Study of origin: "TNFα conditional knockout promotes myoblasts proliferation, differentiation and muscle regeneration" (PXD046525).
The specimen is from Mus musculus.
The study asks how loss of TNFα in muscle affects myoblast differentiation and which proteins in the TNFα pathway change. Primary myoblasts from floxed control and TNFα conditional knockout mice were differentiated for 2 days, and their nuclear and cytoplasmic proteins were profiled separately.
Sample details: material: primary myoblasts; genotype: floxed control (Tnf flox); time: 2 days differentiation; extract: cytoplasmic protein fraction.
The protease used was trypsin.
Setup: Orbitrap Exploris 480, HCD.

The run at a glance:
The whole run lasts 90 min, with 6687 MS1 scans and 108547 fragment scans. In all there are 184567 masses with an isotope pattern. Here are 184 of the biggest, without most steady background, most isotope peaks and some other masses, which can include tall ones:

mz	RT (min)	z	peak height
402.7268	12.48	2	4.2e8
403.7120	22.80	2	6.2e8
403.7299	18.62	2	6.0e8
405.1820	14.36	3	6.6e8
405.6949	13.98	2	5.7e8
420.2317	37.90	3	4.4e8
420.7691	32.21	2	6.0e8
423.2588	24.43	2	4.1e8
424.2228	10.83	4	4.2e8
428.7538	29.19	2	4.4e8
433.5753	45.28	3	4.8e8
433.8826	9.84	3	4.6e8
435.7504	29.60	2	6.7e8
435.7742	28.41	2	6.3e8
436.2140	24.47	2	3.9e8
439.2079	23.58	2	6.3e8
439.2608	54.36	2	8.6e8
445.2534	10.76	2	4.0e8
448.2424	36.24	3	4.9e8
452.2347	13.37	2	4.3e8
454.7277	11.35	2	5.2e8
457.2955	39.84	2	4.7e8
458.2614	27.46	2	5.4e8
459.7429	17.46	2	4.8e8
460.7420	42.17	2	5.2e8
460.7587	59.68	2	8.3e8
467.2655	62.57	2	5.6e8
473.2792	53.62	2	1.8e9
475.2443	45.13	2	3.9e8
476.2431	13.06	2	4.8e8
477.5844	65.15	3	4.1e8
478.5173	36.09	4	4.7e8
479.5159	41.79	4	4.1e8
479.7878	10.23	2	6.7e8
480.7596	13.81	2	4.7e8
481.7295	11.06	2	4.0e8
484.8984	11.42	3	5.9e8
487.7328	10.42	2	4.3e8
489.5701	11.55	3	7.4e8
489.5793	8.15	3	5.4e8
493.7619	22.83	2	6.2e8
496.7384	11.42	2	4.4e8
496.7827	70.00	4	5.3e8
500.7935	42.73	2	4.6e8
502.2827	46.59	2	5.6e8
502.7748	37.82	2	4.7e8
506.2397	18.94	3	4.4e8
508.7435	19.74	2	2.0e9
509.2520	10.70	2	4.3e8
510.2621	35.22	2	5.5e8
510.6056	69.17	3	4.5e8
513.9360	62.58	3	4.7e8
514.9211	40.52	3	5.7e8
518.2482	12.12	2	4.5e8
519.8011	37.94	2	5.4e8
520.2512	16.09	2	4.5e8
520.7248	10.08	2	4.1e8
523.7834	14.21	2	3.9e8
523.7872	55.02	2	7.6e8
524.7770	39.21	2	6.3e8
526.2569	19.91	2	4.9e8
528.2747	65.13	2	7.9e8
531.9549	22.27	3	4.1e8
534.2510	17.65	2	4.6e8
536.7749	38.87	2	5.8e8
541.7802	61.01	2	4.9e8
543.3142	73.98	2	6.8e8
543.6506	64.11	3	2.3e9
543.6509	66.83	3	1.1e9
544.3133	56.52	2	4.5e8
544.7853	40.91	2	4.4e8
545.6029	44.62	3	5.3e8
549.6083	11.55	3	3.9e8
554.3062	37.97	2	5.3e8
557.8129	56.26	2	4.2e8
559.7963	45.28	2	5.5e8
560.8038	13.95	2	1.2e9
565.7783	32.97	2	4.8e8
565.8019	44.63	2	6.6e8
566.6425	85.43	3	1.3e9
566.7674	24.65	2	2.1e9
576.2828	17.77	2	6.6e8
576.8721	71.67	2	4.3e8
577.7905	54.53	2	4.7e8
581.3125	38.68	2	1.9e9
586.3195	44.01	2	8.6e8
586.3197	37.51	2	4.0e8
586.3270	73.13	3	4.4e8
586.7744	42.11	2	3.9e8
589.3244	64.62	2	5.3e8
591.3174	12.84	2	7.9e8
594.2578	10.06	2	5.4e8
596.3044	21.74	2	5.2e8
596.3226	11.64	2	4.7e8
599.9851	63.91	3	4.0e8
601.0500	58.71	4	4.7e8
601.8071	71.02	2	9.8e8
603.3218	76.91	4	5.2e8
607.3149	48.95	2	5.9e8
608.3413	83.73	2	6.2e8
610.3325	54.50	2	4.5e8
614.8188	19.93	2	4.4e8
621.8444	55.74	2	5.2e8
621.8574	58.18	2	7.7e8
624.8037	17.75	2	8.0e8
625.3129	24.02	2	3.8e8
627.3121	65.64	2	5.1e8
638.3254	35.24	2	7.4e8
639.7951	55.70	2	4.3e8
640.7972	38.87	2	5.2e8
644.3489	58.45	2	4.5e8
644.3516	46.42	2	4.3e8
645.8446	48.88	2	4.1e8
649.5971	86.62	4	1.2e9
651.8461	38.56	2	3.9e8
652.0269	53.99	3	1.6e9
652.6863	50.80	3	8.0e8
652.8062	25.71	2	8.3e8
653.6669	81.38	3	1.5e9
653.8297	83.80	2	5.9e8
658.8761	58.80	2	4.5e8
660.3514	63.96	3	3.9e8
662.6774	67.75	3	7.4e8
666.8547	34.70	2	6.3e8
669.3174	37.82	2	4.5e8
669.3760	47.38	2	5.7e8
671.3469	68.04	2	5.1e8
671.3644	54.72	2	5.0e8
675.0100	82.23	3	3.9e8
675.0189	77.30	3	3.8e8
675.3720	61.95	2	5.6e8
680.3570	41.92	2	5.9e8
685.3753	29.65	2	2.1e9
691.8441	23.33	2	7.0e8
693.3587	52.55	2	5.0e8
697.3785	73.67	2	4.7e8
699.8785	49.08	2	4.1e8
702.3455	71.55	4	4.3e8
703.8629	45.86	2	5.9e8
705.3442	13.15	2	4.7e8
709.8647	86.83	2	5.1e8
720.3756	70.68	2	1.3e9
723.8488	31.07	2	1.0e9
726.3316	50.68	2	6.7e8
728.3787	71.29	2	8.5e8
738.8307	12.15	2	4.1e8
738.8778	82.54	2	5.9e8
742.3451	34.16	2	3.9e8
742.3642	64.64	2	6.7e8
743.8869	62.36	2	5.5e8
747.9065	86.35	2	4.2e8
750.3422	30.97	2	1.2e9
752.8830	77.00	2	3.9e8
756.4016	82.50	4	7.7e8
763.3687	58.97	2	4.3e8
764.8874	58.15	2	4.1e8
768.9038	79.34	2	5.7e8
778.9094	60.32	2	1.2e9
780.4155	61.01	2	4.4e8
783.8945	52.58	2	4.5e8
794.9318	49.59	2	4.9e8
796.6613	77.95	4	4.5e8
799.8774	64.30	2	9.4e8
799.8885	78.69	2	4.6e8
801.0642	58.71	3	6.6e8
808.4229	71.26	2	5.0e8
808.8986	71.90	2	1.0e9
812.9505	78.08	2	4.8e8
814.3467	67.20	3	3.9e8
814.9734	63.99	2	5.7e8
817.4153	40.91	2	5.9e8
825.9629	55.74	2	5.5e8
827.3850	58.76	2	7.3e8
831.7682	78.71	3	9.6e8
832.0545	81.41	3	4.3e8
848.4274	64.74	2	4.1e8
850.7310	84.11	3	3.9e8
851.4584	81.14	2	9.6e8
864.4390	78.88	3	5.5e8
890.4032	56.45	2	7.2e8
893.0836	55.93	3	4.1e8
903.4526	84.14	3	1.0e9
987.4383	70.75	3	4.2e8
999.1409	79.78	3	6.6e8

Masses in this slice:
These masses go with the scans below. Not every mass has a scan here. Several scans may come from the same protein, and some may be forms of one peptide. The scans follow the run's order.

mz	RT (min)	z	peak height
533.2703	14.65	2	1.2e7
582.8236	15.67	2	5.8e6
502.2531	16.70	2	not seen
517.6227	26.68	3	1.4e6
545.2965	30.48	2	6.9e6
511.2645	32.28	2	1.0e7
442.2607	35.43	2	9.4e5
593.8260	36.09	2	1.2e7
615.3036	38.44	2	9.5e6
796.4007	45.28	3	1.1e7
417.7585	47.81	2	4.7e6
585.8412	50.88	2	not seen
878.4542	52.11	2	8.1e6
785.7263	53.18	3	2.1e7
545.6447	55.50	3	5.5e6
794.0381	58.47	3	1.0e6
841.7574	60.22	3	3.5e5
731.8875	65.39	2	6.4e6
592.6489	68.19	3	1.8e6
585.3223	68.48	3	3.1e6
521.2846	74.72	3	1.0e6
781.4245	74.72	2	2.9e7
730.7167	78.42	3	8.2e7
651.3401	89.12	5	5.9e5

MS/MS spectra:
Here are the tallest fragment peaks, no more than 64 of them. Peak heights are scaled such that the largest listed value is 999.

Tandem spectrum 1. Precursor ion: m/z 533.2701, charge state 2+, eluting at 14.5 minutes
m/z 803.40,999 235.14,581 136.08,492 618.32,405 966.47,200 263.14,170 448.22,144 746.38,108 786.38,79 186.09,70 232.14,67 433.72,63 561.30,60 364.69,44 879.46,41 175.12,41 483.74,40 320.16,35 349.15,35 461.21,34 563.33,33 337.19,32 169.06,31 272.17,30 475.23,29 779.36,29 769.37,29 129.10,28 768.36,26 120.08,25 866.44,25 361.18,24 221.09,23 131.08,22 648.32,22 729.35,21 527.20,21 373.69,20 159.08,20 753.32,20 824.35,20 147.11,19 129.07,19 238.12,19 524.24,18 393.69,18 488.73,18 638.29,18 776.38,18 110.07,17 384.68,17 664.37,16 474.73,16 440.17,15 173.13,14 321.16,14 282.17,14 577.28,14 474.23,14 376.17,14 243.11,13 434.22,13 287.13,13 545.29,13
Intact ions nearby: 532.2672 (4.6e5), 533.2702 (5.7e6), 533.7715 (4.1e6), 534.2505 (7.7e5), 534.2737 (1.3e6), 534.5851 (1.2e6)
Matched peaks:
* 136.08 = imm Y
* 175.12 = y1
* 186.09 = internal GQ
* 221.09 = internal YG
* 232.14 = y2
* 235.14 = a2
* 243.11 = internal GQG
* 263.14 = b2
* 320.16 = b3
* 349.15 = internal YGQ
* 361.18 = y3
* 364.69 = y7-H2O++
* 373.69 = y7++
* 393.69 = y8-NH3++
* 448.22 = b4
* 474.73 = y9-H2O++
* 475.23 = y9-NH3++
* 483.74 = y9++
* 561.30 = y5
* 618.32 = b6
* 729.35 = y7-NH3
* 746.38 = y7
* 786.38 = y8-NH3
* 803.40 = y8
* 966.47 = y9
Sequence: VYGQGLSEGR, probability 0.99

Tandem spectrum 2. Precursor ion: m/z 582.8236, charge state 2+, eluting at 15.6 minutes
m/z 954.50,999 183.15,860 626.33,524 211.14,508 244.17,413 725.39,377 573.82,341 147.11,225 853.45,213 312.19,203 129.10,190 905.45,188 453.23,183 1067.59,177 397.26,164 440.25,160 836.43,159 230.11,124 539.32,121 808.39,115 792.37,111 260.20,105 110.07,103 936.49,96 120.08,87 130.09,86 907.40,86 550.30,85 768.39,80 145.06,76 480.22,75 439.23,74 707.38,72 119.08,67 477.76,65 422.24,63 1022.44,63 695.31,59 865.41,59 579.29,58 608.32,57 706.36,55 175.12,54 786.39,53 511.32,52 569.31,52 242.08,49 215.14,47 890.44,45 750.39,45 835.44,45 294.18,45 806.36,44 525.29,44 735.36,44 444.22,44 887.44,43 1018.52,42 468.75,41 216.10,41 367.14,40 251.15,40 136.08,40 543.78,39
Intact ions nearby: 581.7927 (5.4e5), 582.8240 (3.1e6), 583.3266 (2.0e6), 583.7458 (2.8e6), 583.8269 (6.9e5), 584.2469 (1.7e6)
Matched peaks:
* 110.07 = imm H
* 129.10 = y1-H2O
* 130.09 = y1-NH3
* 147.11 = y1
* 183.15 = a2
* 211.14 = b2
* 215.14 = internal LT
* 230.11 = internal TQ
* 251.15 = internal HI
* 260.20 = y2
* 294.18 = b3-H2O
* 312.19 = b3
* 367.14 = internal GGDH
* 397.26 = y3
* 422.24 = b4-H2O
* 440.25 = b4
* 444.22 = b9-H2O++
* 453.23 = b9++
* 468.75 = y9-H2O++
* 477.76 = y9++
* 511.32 = a5
* 525.29 = y10-H2O++
* 539.32 = b5
* 569.31 = y5
* 573.82 = p-H2O++
* 608.32 = y6-H2O
* 626.33 = y6
* 707.38 = y7-H2O
* 725.39 = y7
* 750.39 = b8-H2O
* 768.39 = b8
* 835.44 = y8-H2O
* 836.43 = y8-NH3
* 853.45 = y8
* 887.44 = b9-H2O
* 905.45 = b9
* 936.49 = y9-H2O
* 954.50 = y9
* 1018.52 = b10
* 1067.59 = y10
Sequence: PLTQVGGDHIK, probability 0.99

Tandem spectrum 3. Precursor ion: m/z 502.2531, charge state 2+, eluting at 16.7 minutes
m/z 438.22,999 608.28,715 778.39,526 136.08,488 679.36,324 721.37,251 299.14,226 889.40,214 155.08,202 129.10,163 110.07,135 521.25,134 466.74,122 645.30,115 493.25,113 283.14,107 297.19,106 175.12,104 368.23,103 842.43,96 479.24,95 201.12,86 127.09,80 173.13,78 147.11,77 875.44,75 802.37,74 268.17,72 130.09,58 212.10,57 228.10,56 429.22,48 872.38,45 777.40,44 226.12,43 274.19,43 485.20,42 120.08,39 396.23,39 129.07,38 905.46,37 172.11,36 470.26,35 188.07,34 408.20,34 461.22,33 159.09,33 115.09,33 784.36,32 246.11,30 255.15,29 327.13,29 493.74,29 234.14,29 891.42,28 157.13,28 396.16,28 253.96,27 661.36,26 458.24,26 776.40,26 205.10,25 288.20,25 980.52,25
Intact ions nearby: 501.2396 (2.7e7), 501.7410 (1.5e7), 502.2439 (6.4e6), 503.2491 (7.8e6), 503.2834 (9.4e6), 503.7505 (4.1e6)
Matched peaks:
* 127.09 = internal GP-CO
* 129.07 = b2
* 155.08 = internal GP
* 173.13 = internal LS-CO
* 175.12 = y1
* 201.12 = internal LS
* 212.10 = internal GPG
* 226.12 = b3
* 255.15 = a4
* 268.17 = internal PGL
* 274.19 = y2
* 283.14 = b4
* 368.23 = a5
* 396.23 = b5
* 429.22 = y8-H2O++
* 438.22 = y8++
* 466.74 = y9++
* 493.25 = p-H2O++
* 493.74 = p-NH3++
* 521.25 = y4
* 608.28 = y5
* 721.37 = y6
* 778.39 = y7
* 875.44 = y8
Sequence: AGPGLSSC(cam)VR, probability 0.99

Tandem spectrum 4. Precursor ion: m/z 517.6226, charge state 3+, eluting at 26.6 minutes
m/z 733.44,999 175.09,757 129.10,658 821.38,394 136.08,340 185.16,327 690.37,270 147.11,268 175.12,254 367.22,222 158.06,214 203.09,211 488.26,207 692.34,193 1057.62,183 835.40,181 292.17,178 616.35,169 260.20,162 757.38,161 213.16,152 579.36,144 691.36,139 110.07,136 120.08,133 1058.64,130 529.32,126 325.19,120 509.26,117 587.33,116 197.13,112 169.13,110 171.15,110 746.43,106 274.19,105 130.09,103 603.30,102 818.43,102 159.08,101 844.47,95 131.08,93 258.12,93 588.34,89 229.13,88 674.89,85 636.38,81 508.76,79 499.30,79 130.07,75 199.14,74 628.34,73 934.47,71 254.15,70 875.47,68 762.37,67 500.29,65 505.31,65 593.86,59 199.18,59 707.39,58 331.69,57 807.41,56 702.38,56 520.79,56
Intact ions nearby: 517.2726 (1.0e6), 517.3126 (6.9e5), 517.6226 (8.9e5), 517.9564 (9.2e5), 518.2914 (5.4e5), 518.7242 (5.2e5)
Matched peaks:
* 110.07 = imm H
* 129.10 = y1-H2O
* 130.09 = y1-NH3
* 136.08 = imm Y
* 147.11 = y1
* 169.13 = internal PV-CO
* 171.15 = internal VV-CO
* 175.09 = a2
* 197.13 = internal PV
* 199.14 = internal VV
* 203.09 = b2
* 292.17 = internal YK
* 325.19 = internal PVQ
* 367.22 = y7++
* 488.26 = internal PGPHV
* 520.79 = y10-NH3++
* 529.32 = y10++
* 579.36 = y5
* 587.33 = internal PGPHVV
* 636.38 = y6
* 674.89 = y12++
* 690.37 = b6
* 733.44 = y7
* 818.43 = b7
* 844.47 = y8-NH3
* 1057.62 = y10
Sequence: CVYKPVQPGPHVVK, probability 0.99

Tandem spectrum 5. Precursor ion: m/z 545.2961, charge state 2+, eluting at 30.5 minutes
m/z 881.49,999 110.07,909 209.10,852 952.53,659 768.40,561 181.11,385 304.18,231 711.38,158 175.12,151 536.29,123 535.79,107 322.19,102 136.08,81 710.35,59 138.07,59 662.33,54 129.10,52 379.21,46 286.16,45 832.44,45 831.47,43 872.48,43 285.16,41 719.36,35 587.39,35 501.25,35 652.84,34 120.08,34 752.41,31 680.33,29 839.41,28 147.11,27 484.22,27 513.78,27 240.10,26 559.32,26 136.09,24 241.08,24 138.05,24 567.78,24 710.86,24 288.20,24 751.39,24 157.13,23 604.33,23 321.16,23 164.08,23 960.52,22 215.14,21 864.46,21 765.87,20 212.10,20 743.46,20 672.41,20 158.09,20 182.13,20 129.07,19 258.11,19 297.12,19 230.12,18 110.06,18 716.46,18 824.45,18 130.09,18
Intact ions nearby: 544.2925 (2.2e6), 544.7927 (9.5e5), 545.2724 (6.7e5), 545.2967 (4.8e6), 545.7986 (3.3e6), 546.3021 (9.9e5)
Matched peaks:
* 110.07 = imm H
* 136.08 = imm Y
* 158.09 = y1-NH3
* 175.12 = y1
* 181.11 = a2
* 209.10 = b2
* 304.18 = b3-H2O
* 321.16 = y2-NH3
* 322.19 = b3
* 379.21 = b4
* 484.22 = y3-NH3
* 536.29 = p-H2O++
* 711.38 = y5
* 752.41 = b7
* 768.40 = y6
* 864.46 = y7-NH3
* 881.49 = y7
* 952.53 = y8
Sequence: HALGPIYYR, probability 0.99

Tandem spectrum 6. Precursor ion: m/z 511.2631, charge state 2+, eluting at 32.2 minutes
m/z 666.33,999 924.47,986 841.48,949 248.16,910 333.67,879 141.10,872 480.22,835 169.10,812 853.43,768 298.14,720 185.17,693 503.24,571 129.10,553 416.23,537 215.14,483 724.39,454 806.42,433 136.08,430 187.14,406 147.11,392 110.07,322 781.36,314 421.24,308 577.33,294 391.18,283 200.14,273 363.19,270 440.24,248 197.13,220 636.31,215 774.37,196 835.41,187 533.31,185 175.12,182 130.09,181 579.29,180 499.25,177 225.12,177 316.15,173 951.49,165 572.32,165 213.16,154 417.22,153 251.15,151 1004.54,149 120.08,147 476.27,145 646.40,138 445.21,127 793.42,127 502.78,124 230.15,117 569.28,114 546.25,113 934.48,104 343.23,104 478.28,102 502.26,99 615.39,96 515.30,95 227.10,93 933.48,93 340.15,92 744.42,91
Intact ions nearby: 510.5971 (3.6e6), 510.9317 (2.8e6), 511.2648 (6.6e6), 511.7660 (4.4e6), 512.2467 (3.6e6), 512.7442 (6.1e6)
Matched peaks:
* 120.08 = imm F
* 129.10 = y1-H2O
* 130.09 = y1-NH3
* 141.10 = a2
* 147.11 = y1
* 169.10 = b2
* 230.15 = y2-H2O
* 248.16 = y2
* 298.14 = b3
* 363.19 = y3
* 445.21 = b4
* 476.27 = y4
* 502.26 = p-H2O++
* 546.25 = b5
* 724.39 = y6
* 774.37 = b7
* 835.41 = y7-H2O
* 853.43 = y7
* 924.47 = y8
Sequence: PAEFTIDTK, probability 0.99

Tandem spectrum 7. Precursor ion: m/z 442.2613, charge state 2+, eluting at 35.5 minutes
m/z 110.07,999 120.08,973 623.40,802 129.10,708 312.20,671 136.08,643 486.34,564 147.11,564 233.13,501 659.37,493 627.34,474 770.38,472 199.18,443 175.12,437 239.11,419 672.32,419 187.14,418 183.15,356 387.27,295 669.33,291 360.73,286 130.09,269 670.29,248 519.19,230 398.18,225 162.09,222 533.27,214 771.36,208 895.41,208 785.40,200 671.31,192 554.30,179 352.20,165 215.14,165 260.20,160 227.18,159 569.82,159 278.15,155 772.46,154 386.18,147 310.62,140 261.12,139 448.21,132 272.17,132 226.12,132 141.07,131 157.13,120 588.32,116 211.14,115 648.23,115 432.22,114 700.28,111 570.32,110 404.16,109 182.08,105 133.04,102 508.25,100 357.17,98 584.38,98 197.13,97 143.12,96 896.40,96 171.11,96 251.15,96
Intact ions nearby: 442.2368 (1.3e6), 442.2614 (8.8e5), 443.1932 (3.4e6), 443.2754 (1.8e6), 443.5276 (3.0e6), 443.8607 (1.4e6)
Matched peaks:
* 110.07 = imm H
* 136.08 = imm Y
* 162.09 = a1
* 175.12 = y1
* 233.13 = a2
* 261.12 = b2
* 312.20 = y5++
* 387.27 = y3
* 398.18 = b3
* 486.34 = y4
* 623.40 = y5
Sequence: (+26)-YAHVVLR, probability 0.35

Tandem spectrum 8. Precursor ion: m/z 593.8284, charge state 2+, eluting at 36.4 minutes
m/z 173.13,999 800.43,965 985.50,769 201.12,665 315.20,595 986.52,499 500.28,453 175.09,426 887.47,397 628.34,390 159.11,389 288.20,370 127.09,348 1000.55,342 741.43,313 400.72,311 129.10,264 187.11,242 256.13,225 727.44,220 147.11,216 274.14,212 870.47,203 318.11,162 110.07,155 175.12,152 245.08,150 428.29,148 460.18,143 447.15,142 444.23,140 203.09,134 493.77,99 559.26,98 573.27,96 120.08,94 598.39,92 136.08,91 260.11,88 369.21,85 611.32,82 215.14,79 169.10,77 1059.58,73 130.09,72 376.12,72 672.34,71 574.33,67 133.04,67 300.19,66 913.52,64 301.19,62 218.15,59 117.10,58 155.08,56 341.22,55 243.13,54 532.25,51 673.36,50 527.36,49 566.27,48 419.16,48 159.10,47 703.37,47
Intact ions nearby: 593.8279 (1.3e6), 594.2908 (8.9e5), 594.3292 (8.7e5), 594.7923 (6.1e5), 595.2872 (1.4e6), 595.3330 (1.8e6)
Matched peaks:
* 129.10 = y1-H2O
* 130.09 = y1-NH3
* 133.04 = imm C(cam)
* 147.11 = y1
* 173.13 = a2
* 201.12 = b2
* 218.15 = y2
* 300.19 = b3
* 315.20 = y3
* 428.29 = y4
* 444.23 = y8++
* 460.18 = internal VC(cam)EA
* 493.77 = y9++
* 527.36 = y5
* 598.39 = y6
* 727.44 = y7
* 887.47 = y8
* 986.52 = y9
Sequence: TVVC(cam)EAVIPAK, probability 0.99
Probable co-eluting peptide: AMDEIQPDLR (2+), giving y1 175.12, b2 203.09, y2 288.20, b3 318.11, b4 447.15, y4 500.28, y5 628.34, y6 741.43, y7 870.47, y8 985.50

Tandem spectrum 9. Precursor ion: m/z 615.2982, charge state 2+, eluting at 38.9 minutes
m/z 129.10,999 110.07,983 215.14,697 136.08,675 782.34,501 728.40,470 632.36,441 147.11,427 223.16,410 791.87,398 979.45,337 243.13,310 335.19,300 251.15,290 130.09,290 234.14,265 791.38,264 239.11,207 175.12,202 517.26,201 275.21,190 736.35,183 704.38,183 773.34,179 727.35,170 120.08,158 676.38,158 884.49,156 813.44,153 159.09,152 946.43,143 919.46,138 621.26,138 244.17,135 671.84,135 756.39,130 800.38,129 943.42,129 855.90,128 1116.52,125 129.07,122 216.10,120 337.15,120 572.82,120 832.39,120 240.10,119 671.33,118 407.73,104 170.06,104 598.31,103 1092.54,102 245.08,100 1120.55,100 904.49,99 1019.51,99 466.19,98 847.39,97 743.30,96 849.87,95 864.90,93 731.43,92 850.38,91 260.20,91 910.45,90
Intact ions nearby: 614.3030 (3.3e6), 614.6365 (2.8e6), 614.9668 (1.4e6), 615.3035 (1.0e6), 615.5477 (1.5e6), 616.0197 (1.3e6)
Matched peaks:
* 110.07 = imm H
* 120.08 = imm F
* 129.10 = y1-H2O
* 130.09 = y1-NH3
* 147.11 = y1
* 159.09 = imm W
* 223.16 = a2
* 234.14 = y2
* 251.15 = b2
* 517.26 = y5
* 832.39 = y7
* 979.45 = y8
* 1092.54 = y9
Sequence: HIFWEPDASK, probability 0.90

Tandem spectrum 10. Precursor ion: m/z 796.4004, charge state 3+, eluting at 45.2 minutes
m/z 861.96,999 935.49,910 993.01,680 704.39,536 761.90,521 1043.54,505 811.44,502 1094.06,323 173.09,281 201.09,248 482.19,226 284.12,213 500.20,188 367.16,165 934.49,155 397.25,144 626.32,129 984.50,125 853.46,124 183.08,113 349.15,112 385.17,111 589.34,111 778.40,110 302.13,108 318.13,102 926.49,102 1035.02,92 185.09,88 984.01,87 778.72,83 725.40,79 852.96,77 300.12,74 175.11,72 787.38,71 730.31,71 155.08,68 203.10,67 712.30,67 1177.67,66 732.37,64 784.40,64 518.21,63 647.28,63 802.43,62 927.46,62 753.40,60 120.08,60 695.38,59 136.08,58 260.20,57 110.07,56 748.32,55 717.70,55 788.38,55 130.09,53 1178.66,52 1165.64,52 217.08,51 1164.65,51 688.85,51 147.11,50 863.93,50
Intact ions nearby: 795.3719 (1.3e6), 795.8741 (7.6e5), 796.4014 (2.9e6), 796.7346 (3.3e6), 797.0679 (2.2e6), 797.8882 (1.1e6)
Relative to scan 2, this peptide measures about 1222.55 Da heavier. The peaks in common include scan 2's y1, y2, y3, y6, y7 and y8.
Matched peaks:
* 110.07 = imm H
* 120.08 = imm F
* 130.09 = y1-NH3
* 147.11 = y1
* 173.09 = a2
* 175.11 = internal TT-CO
* 183.08 = b2-H2O
* 185.09 = internal TT-H2O
* 201.09 = b2
* 203.10 = internal TT
* 217.08 = internal TD
* 260.20 = y2
* 284.12 = b3-H2O
* 300.12 = internal TTD-H2O
* 302.13 = b3
* 318.13 = internal TTD
* 385.17 = b4-H2O
* 397.25 = y3
* 500.20 = b5-H2O
* 518.21 = b5
* 626.32 = y6
* 695.38 = y13-H2O++
* 704.39 = y13++
* 725.40 = y7
* 748.32 = b7-H2O
* 761.90 = y14++
* 802.43 = y15-H2O++
* 811.44 = y15++
* 852.96 = y16-H2O++
* 853.46 = y8
* 861.96 = y16++
* 926.49 = y17-H2O++
* 935.49 = y17++
* 984.01 = y18-H2O++
* 984.50 = y18-NH3++
* 993.01 = y18++
* 1035.02 = y19-NH3++
* 1043.54 = y19++
* 1094.06 = y20++
* 1164.65 = y11
* 1165.64 = y11 M+1
Sequence: EATTDFTVDSRPLTQVGGDHIK, probability 0.99

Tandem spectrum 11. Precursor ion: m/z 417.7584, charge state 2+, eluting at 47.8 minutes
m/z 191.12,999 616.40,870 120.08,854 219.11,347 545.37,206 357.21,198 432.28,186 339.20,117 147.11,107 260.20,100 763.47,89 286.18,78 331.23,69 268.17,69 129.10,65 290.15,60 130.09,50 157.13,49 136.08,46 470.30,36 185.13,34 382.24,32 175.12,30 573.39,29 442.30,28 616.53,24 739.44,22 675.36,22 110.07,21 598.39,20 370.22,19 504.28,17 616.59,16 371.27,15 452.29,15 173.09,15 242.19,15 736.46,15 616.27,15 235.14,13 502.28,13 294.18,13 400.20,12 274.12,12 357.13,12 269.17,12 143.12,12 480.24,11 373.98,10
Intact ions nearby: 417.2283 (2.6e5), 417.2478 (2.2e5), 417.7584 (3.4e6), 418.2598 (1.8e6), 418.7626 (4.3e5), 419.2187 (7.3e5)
Matched peaks:
* 120.08 = imm F
* 129.10 = y1-H2O
* 130.09 = y1-NH3
* 147.11 = y1
* 157.13 = internal AI-CO
* 173.09 = internal TA
* 185.13 = internal AI
* 191.12 = a2
* 219.11 = b2
* 242.19 = y2-H2O
* 260.20 = y2
* 268.17 = internal AIT-H2O
* 286.18 = internal AIT
* 290.15 = b3
* 331.23 = y3
* 357.21 = internal AITA
* 382.24 = y7++
* 432.28 = y4
* 504.28 = b5
* 545.37 = y5
* 598.39 = y6-H2O
* 616.40 = y6
* 763.47 = y7
Sequence: AFAITAIK, probability 0.99

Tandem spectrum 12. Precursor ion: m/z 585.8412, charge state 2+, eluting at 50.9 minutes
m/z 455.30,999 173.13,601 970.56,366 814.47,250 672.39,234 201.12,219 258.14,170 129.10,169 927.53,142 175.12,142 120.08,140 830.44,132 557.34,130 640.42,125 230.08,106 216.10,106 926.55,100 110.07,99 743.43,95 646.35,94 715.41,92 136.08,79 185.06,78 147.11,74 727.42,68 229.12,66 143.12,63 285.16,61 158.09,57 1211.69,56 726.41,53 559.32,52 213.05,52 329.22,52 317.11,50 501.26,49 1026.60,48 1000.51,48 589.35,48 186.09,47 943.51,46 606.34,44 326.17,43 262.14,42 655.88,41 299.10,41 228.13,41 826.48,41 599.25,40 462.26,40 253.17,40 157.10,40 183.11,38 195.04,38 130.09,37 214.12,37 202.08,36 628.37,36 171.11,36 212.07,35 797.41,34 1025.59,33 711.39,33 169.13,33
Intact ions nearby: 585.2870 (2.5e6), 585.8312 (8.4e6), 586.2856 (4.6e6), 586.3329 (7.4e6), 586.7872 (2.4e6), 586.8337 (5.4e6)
Matched peaks:
* 129.10 = y1-H2O
* 130.09 = y1-NH3
* 147.11 = y1
* 173.13 = a2
* 183.11 = b2-H2O
* 201.12 = b2
* 228.13 = internal GVA
* 258.14 = b3
* 326.17 = internal PLD
* 329.22 = y3-H2O
* 462.26 = y4
* 672.39 = y6
* 743.43 = y7
* 814.47 = y8
* 970.56 = y10
Sequence: TVGVAAPLDLSK, probability 0.99

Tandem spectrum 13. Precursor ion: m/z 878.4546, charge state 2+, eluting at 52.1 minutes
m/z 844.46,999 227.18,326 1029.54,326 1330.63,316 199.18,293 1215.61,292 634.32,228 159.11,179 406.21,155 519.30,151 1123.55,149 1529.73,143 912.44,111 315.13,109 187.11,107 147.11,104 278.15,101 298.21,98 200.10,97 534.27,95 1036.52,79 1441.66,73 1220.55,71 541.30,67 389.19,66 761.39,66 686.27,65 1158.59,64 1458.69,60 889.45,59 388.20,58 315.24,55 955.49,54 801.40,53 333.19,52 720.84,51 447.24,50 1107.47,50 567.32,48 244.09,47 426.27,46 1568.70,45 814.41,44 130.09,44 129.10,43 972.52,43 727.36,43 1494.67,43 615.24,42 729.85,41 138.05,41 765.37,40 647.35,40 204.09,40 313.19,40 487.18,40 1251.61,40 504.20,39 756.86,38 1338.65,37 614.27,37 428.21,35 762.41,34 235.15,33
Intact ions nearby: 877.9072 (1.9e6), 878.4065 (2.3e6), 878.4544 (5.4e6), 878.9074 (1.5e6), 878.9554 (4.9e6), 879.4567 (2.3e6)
Matched peaks:
* 129.10 = y1-H2O
* 130.09 = y1-NH3
* 147.11 = y1
* 199.18 = a2
* 200.10 = internal AQ
* 227.18 = b2
* 244.09 = internal QD
* 278.15 = y2
* 298.21 = b3
* 313.19 = internal LAQ
* 315.13 = internal AQD
* 388.20 = y3-H2O
* 389.19 = y3-NH3
* 406.21 = y3
* 426.27 = b4
* 428.21 = internal LAQD
* 519.30 = y4
* 541.30 = b5
* 567.32 = internal PIDIQ
* 634.32 = y5
* 720.84 = y13-H2O++
* 727.36 = b7
* 729.85 = y13++
* 756.86 = y14-NH3++
* 765.37 = y14++
* 844.46 = y7
* 912.44 = b9
* 955.49 = y8-NH3
* 972.52 = y8
* 1029.54 = y9
* 1158.59 = y10
* 1215.61 = y11
* 1330.63 = y12
* 1441.66 = y13-NH3
* 1458.69 = y13
* 1529.73 = y14
Sequence: ILAQDGEGQPIDIQMK, probability 0.99

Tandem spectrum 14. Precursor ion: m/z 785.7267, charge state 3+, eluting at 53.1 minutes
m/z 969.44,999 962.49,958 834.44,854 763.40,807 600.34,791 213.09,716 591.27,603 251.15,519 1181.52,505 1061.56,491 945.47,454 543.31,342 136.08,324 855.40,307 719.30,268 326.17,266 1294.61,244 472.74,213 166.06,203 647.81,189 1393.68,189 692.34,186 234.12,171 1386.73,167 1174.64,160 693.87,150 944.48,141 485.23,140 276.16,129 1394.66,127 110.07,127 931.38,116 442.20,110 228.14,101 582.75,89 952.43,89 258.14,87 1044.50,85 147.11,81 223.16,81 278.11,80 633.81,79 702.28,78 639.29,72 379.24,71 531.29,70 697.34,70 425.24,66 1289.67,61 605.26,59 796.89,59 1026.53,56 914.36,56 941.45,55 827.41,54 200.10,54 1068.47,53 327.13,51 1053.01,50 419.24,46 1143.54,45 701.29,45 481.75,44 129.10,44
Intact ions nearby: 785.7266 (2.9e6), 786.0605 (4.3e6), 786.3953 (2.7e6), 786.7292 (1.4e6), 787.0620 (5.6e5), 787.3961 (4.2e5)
Matched peaks:
* 110.07 = imm H
* 129.10 = y1-H2O
* 136.08 = imm Y
* 147.11 = y1
* 200.10 = internal QA
* 213.09 = internal PD
* 223.16 = a2
* 228.14 = internal VQ
* 251.15 = b2
* 258.14 = y2-H2O
* 276.16 = y2
* 278.11 = internal YN
* 326.17 = internal PDL
* 327.13 = internal NPD
* 419.24 = b4
* 425.24 = internal PDLV
* 442.20 = internal PATGD
* 472.74 = y9-H2O++
* 481.75 = y9++
* 485.23 = b9++
* 531.29 = y10++
* 543.31 = y5
* 582.75 = b11-NH3++
* 591.27 = b11++
* 600.34 = y6
* 605.26 = internal PATGDY
* 639.29 = b12-NH3++
* 647.81 = b12++
* 692.34 = b7
* 693.87 = y13++
* 697.34 = b13++
* 763.40 = y7
* 796.89 = b15++
* 827.41 = a8
* 834.44 = y8
* 855.40 = b8
* 941.45 = a9
* 944.48 = y9-H2O
* 945.47 = y9-NH3
* 962.49 = y9
* 969.44 = b9
* 1044.50 = y20-NH3++
* 1053.01 = y20++
* 1061.56 = y10
* 1174.64 = y11
* 1181.52 = b11
* 1289.67 = y12
* 1294.61 = b12
* 1386.73 = y13
* 1393.68 = b13
Sequence: IHPATGDYNPDLVQAYGPGLEK, probability 0.99

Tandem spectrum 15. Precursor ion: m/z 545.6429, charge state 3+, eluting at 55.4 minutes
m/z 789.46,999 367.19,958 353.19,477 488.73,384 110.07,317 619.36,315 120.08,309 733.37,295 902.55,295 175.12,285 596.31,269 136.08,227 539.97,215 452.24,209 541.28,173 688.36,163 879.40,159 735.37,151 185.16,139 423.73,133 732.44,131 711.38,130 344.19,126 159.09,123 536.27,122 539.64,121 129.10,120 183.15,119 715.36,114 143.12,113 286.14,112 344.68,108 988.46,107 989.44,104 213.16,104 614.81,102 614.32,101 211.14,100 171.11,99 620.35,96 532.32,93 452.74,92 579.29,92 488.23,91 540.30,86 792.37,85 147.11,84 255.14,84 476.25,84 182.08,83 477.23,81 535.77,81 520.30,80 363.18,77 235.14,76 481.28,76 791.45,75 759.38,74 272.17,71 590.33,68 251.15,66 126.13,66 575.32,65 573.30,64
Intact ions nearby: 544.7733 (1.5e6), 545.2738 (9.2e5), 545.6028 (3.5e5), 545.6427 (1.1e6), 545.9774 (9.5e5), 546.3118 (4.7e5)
Matched peaks:
* 110.07 = imm H
* 120.08 = imm F
* 143.12 = internal IG-CO
* 171.11 = internal IG
* 175.12 = y1
* 183.15 = internal LP-CO
* 211.14 = internal LP
* 251.15 = internal HI
* 255.14 = y2-NH3
* 272.17 = y2
* 367.19 = b6++
* 423.73 = b7++
* 452.24 = b8++
* 532.32 = y4
* 539.64 = p-H2O+++
* 539.97 = p-H2O+++ M+1
* 579.29 = b5-NH3
* 596.31 = b5
* 619.36 = y5
* 715.36 = b6-H2O
* 732.44 = y6
* 733.37 = b6
* 789.46 = y7
* 902.55 = y8
Sequence: RLPNN(deam)HIGISFIPR, probability 0.70 / RLPN(deam)NHIGISFIPR, probability 0.25

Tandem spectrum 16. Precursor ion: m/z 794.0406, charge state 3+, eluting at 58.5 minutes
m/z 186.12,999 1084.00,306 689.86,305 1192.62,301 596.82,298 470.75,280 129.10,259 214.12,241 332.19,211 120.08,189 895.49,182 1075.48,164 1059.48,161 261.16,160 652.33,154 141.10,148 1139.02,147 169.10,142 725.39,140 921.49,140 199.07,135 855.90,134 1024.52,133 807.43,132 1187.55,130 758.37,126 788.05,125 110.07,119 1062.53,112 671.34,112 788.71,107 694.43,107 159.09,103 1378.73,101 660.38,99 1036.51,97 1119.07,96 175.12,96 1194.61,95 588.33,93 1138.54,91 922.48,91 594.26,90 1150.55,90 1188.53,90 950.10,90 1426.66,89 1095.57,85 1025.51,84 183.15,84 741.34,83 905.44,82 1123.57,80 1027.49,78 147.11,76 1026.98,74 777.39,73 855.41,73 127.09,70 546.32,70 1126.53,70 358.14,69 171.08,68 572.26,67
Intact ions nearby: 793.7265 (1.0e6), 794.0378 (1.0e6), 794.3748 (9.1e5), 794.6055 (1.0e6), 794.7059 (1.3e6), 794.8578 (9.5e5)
Matched peaks:
* 110.07 = imm H
* 120.08 = imm F
* 129.10 = y1-H2O
* 147.11 = y1
* 186.12 = a2
* 214.12 = b2
* 261.16 = y2
* 332.19 = y3
* 358.14 = internal NNE
* 546.32 = y5
* 807.43 = y7
* 855.90 = y14++
* 905.44 = y15++
* 1026.98 = y17++
* 1036.51 = y9
* 1075.48 = y18-NH3++
* 1084.00 = y18++
* 1150.55 = y10
* 1426.66 = y12
Sequence: NVNNEVHFFENNN(deam)FNTIANK, probability 0.50 / NVNNEVHFFENN(deam)NFNTIANK, probability 0.45

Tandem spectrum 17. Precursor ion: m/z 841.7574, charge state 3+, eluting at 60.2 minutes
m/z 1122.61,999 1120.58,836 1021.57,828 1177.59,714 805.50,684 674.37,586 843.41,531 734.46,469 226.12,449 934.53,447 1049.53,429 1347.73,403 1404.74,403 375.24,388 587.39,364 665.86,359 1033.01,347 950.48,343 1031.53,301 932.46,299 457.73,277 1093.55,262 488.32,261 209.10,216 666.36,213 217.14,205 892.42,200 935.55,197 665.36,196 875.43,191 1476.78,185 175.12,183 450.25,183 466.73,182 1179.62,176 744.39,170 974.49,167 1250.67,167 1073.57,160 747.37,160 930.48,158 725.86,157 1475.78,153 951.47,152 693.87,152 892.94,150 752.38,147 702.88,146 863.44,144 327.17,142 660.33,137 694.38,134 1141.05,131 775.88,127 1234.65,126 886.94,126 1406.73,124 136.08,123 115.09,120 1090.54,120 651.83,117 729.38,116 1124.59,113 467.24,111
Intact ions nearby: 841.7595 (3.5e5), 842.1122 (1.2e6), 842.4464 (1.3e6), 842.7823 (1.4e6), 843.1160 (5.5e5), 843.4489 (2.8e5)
Matched peaks:
* 175.12 = y1
* 226.12 = b2-H2O
* 651.83 = b13-NH3++
* 660.33 = y6
* 693.87 = y13-H2O++
* 725.86 = b14++
* 747.37 = y7
* 752.38 = y14++
* 875.43 = y8
* 892.94 = y17-NH3++
* 932.46 = b18++
* 974.49 = y9
* 1073.57 = y10
* 1404.74 = y13
Sequence: KN(deam)GNHVANSPVSIMVVQSEIGDAR, probability 0.30 / KNGN(deam)HVANSPVSIMVVQSEIGDAR, probability 0.25 / KNGNHVAN(deam)SPVSIMVVQSEIGDAR, probability 0.20

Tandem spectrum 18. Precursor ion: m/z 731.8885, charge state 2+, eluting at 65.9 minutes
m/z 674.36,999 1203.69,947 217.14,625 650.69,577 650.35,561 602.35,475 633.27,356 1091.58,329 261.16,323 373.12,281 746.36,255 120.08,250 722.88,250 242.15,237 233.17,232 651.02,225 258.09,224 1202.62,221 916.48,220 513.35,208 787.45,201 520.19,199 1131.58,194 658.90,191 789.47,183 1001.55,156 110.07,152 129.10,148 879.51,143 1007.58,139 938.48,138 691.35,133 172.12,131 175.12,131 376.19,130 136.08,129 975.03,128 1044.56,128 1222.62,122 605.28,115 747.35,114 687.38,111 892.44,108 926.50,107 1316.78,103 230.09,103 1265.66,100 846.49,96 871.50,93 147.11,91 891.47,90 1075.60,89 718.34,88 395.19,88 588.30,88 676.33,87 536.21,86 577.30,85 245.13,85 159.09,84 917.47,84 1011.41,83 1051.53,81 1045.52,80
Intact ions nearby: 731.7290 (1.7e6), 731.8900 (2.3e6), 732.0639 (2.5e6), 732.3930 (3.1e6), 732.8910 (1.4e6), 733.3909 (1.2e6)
Matched peaks:
* 120.08 = imm F
* 175.12 = y1
* 233.17 = a2
* 261.16 = b2
* 674.36 = y6
* 676.33 = b6
* 722.88 = p-H2O++
* 787.45 = y7
* 916.48 = y8
* 1044.56 = y9
* 1131.58 = y10
* 1202.62 = y11
Sequence: LFASQEIPASPFR, probability 0.99

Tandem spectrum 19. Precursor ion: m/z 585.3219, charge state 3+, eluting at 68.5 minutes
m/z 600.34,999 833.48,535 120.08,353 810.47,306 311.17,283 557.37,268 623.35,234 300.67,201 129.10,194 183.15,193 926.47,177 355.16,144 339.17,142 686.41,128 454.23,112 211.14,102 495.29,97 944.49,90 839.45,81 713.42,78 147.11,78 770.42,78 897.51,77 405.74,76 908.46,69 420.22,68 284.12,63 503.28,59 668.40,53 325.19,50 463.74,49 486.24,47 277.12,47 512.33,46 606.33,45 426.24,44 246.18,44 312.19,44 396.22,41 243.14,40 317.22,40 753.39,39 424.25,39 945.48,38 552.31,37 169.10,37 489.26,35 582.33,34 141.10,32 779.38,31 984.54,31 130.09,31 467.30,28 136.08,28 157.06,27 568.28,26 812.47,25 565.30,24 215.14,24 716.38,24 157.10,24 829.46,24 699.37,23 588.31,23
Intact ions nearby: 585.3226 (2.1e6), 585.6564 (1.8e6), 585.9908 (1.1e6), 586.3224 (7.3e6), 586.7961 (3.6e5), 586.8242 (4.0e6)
Matched peaks:
* 120.08 = imm F
* 129.10 = y1-H2O
* 130.09 = y1-NH3
* 141.10 = a2
* 147.11 = y1
* 169.10 = b2
* 183.15 = internal PL-CO
* 211.14 = internal PL
* 246.18 = y2
* 284.12 = internal PGE
* 300.67 = y6++
* 317.22 = y3
* 325.19 = internal PLN
* 355.16 = internal PGEA
* 405.74 = y8++
* 424.25 = internal PLNV
* 454.23 = internal PGEAV
* 467.30 = a5
* 495.29 = b5
* 503.28 = y5
* 552.31 = internal PLNVQ
* 582.33 = y6-H2O
* 600.34 = y6
* 606.33 = b6-NH3
* 623.35 = b6
* 713.42 = y7
* 753.39 = b7-NH3
* 770.42 = b7
* 810.47 = y8
* 839.45 = b8-H2O
* 897.51 = y9
* 926.47 = b9-H2O
* 944.49 = b9
* 984.54 = y10
Sequence: APLNVQFSSPLPGEAVK, probability 0.99

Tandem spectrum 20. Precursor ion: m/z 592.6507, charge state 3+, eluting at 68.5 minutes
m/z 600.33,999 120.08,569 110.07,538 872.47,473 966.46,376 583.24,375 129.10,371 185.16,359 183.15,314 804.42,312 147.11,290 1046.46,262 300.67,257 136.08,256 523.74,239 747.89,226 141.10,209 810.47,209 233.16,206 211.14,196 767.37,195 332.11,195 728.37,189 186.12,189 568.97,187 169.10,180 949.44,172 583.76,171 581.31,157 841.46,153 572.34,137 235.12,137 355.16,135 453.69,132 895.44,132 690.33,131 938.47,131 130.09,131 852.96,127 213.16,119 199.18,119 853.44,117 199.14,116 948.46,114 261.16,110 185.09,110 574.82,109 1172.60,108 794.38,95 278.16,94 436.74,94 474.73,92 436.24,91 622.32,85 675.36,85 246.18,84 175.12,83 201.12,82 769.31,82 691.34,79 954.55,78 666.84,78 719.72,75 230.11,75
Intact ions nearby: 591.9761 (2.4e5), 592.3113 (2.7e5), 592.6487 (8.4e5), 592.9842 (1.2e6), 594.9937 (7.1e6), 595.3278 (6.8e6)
Matched peaks: no ion series assigned
Sequence: no confident match

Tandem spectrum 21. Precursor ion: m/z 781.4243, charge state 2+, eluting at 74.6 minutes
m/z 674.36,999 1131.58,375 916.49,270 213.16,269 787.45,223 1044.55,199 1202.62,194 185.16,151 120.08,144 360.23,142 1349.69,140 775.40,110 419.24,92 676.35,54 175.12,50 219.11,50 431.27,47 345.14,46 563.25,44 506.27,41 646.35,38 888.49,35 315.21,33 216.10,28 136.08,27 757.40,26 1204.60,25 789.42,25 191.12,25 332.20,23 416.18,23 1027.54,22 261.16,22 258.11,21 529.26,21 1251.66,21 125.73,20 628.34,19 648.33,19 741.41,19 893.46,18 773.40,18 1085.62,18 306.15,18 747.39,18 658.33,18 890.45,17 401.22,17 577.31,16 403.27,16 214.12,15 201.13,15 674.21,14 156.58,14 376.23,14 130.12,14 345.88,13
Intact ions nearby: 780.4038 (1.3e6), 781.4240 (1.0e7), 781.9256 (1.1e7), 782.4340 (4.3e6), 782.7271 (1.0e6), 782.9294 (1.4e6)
Against scan 18, this peptide measures about 99.07 Da heavier. Shared peaks include that scan's y1, y6, y7, y8, y9, y10 and y11. Moved by the same mass: that scan's b2 to 360.23 (b3 here), b6 to 775.40 (b7 here).
Matched peaks:
* 120.08 = imm F
* 175.12 = y1
* 185.16 = a2
* 191.12 = internal FA-CO
* 213.16 = b2
* 216.10 = internal SQ
* 219.11 = internal FA
* 261.16 = internal LF
* 306.15 = internal FAS
* 332.20 = internal LFA
* 345.14 = internal SQE
* 360.23 = b3
* 403.27 = a4
* 416.18 = internal ASQE
* 419.24 = y3
* 431.27 = b4
* 506.27 = y4
* 577.31 = y5
* 628.34 = b6-H2O
* 646.35 = b6
* 674.36 = y6
* 775.40 = b7
* 787.45 = y7
* 888.49 = b8
* 916.49 = y8
* 1044.55 = y9
* 1131.58 = y10
* 1202.62 = y11
* 1349.69 = y12
Sequence: VLFASQEIPASPFR, probability 0.99

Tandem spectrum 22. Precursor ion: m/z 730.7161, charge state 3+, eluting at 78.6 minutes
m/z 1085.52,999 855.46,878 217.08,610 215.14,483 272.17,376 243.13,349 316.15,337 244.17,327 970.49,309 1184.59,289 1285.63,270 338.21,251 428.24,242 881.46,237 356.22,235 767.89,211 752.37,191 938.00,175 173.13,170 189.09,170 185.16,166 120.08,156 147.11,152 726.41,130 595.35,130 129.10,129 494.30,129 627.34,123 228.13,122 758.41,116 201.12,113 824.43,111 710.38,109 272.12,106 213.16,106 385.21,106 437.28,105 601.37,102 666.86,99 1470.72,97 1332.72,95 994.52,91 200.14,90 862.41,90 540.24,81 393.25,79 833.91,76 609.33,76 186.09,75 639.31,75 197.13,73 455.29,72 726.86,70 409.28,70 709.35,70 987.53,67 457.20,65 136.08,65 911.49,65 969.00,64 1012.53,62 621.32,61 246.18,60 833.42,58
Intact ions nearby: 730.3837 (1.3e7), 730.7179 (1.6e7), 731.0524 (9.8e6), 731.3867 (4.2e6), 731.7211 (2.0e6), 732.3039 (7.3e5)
Matched peaks:
* 120.08 = imm F
* 129.10 = y1-H2O
* 136.08 = imm Y
* 147.11 = y1
* 189.09 = a2
* 217.08 = b2
* 244.17 = y2
* 316.15 = b3
* 601.37 = y5
* 609.33 = y10-H2O++
* 666.86 = y11++
* 710.38 = y12++
* 767.89 = y13++
* 824.43 = y14++
* 881.46 = y15++
* 938.00 = y16++
* 987.53 = y17++
* 1332.72 = y11
Sequence: SEVLNIDSPDLDKYPLFPK, probability 0.99

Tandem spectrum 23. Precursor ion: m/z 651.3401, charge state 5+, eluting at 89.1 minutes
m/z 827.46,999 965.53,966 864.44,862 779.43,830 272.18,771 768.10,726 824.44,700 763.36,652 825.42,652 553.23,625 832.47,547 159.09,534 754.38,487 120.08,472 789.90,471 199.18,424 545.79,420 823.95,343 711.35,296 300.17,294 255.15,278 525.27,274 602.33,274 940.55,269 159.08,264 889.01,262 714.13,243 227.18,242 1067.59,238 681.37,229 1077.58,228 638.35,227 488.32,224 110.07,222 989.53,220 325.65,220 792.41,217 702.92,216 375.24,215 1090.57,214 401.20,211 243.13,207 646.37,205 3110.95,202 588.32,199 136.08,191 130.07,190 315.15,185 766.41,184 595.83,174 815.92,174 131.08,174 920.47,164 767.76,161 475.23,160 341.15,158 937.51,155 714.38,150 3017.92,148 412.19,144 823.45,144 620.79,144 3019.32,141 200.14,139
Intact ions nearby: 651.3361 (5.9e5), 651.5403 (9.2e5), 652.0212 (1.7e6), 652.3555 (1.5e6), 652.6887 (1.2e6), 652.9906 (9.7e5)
Matched peaks:
* 110.07 = imm H
* 120.08 = imm F
* 131.08 = a2
* 159.08 = b2
* 401.20 = b4
* 595.83 = y10++
* 754.38 = y13++
* 766.41 = y21+++
* 789.90 = y14++
* 825.42 = y15++
Sequence: SALEPPDFVHVVAQIAAGMEFLSSHHVVHK, probability 0.60
Probable co-eluting peptide: WLPAGDALLQMITIHLPSPVTAQK (4+), giving b2 300.17, b7 711.35, b8 824.44, y8 827.46, y9 940.55

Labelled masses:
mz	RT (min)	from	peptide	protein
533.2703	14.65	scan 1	VYGQGLSEGR	Flnb
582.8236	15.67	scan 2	PLTQVGGDHIK	Flnb
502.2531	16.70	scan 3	AGPGLSSC(cam)VR	Flnb
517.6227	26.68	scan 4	CVYKPVQPGPHVVK	Flnb
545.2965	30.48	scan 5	HALGPIYYR	Rab21
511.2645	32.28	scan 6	PAEFTIDTK	Flnb
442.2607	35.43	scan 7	(+26)-YAHVVLR (only a guess)	Rps18, if the peptide is right
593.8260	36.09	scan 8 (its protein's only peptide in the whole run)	TVVC(cam)EAVIPAK	Hmgcr (rests on one peptide)
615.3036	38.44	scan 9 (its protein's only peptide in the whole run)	HIFWEPDASK	Hgf (rests on one peptide)
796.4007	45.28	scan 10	EATTDFTVDSRPLTQVGGDHIK	Flnb
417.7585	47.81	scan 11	AFAITAIK	Rps18
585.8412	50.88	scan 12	TVGVAAPLDLSK	Flnb
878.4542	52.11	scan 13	ILAQDGEGQPIDIQMK	Flnb
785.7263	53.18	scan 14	IHPATGDYNPDLVQAYGPGLEK	Flnb
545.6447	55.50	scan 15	RLPNN(deam)HIGISFIPR (site uncertain)	Flnb
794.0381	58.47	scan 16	NVNNEVHFFENNN(deam)FNTIANK (site uncertain)	Eif2a
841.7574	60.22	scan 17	KN(deam)GNHVANSPVSIMVVQSEIGDAR (only a guess)	Flnb, if the peptide is right
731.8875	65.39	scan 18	LFASQEIPASPFR	Flnb
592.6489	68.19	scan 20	unknown	-
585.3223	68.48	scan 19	APLNVQFSSPLPGEAVK	Flnb
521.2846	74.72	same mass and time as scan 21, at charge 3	VLFASQEIPASPFR	Flnb
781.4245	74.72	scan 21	VLFASQEIPASPFR	Flnb
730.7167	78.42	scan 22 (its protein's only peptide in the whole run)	SEVLNIDSPDLDKYPLFPK	Tyw5 (rests on one peptide)
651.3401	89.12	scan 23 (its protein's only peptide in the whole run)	SALEPPDFVHVVAQIAAGMEFLSSHHVVHK (uncertain)	Ror2, if the peptide is right (rests on one peptide)

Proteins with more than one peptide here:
- Scans 1, 2, 3, 4, 6, 10, 12, 13, 14, 15, 18, 19 and 21: 13 peptides of Filamin-B (Flnb, Q80X90). These scans cover residues 416-429, 636-657, 682-697, 823-836, 878-894, 935-946, 1058-1066, 1246-1267, 1427-1436, 1956-1969 and 2007-2016 of its 2602 residues. Scan 17 may belong here too.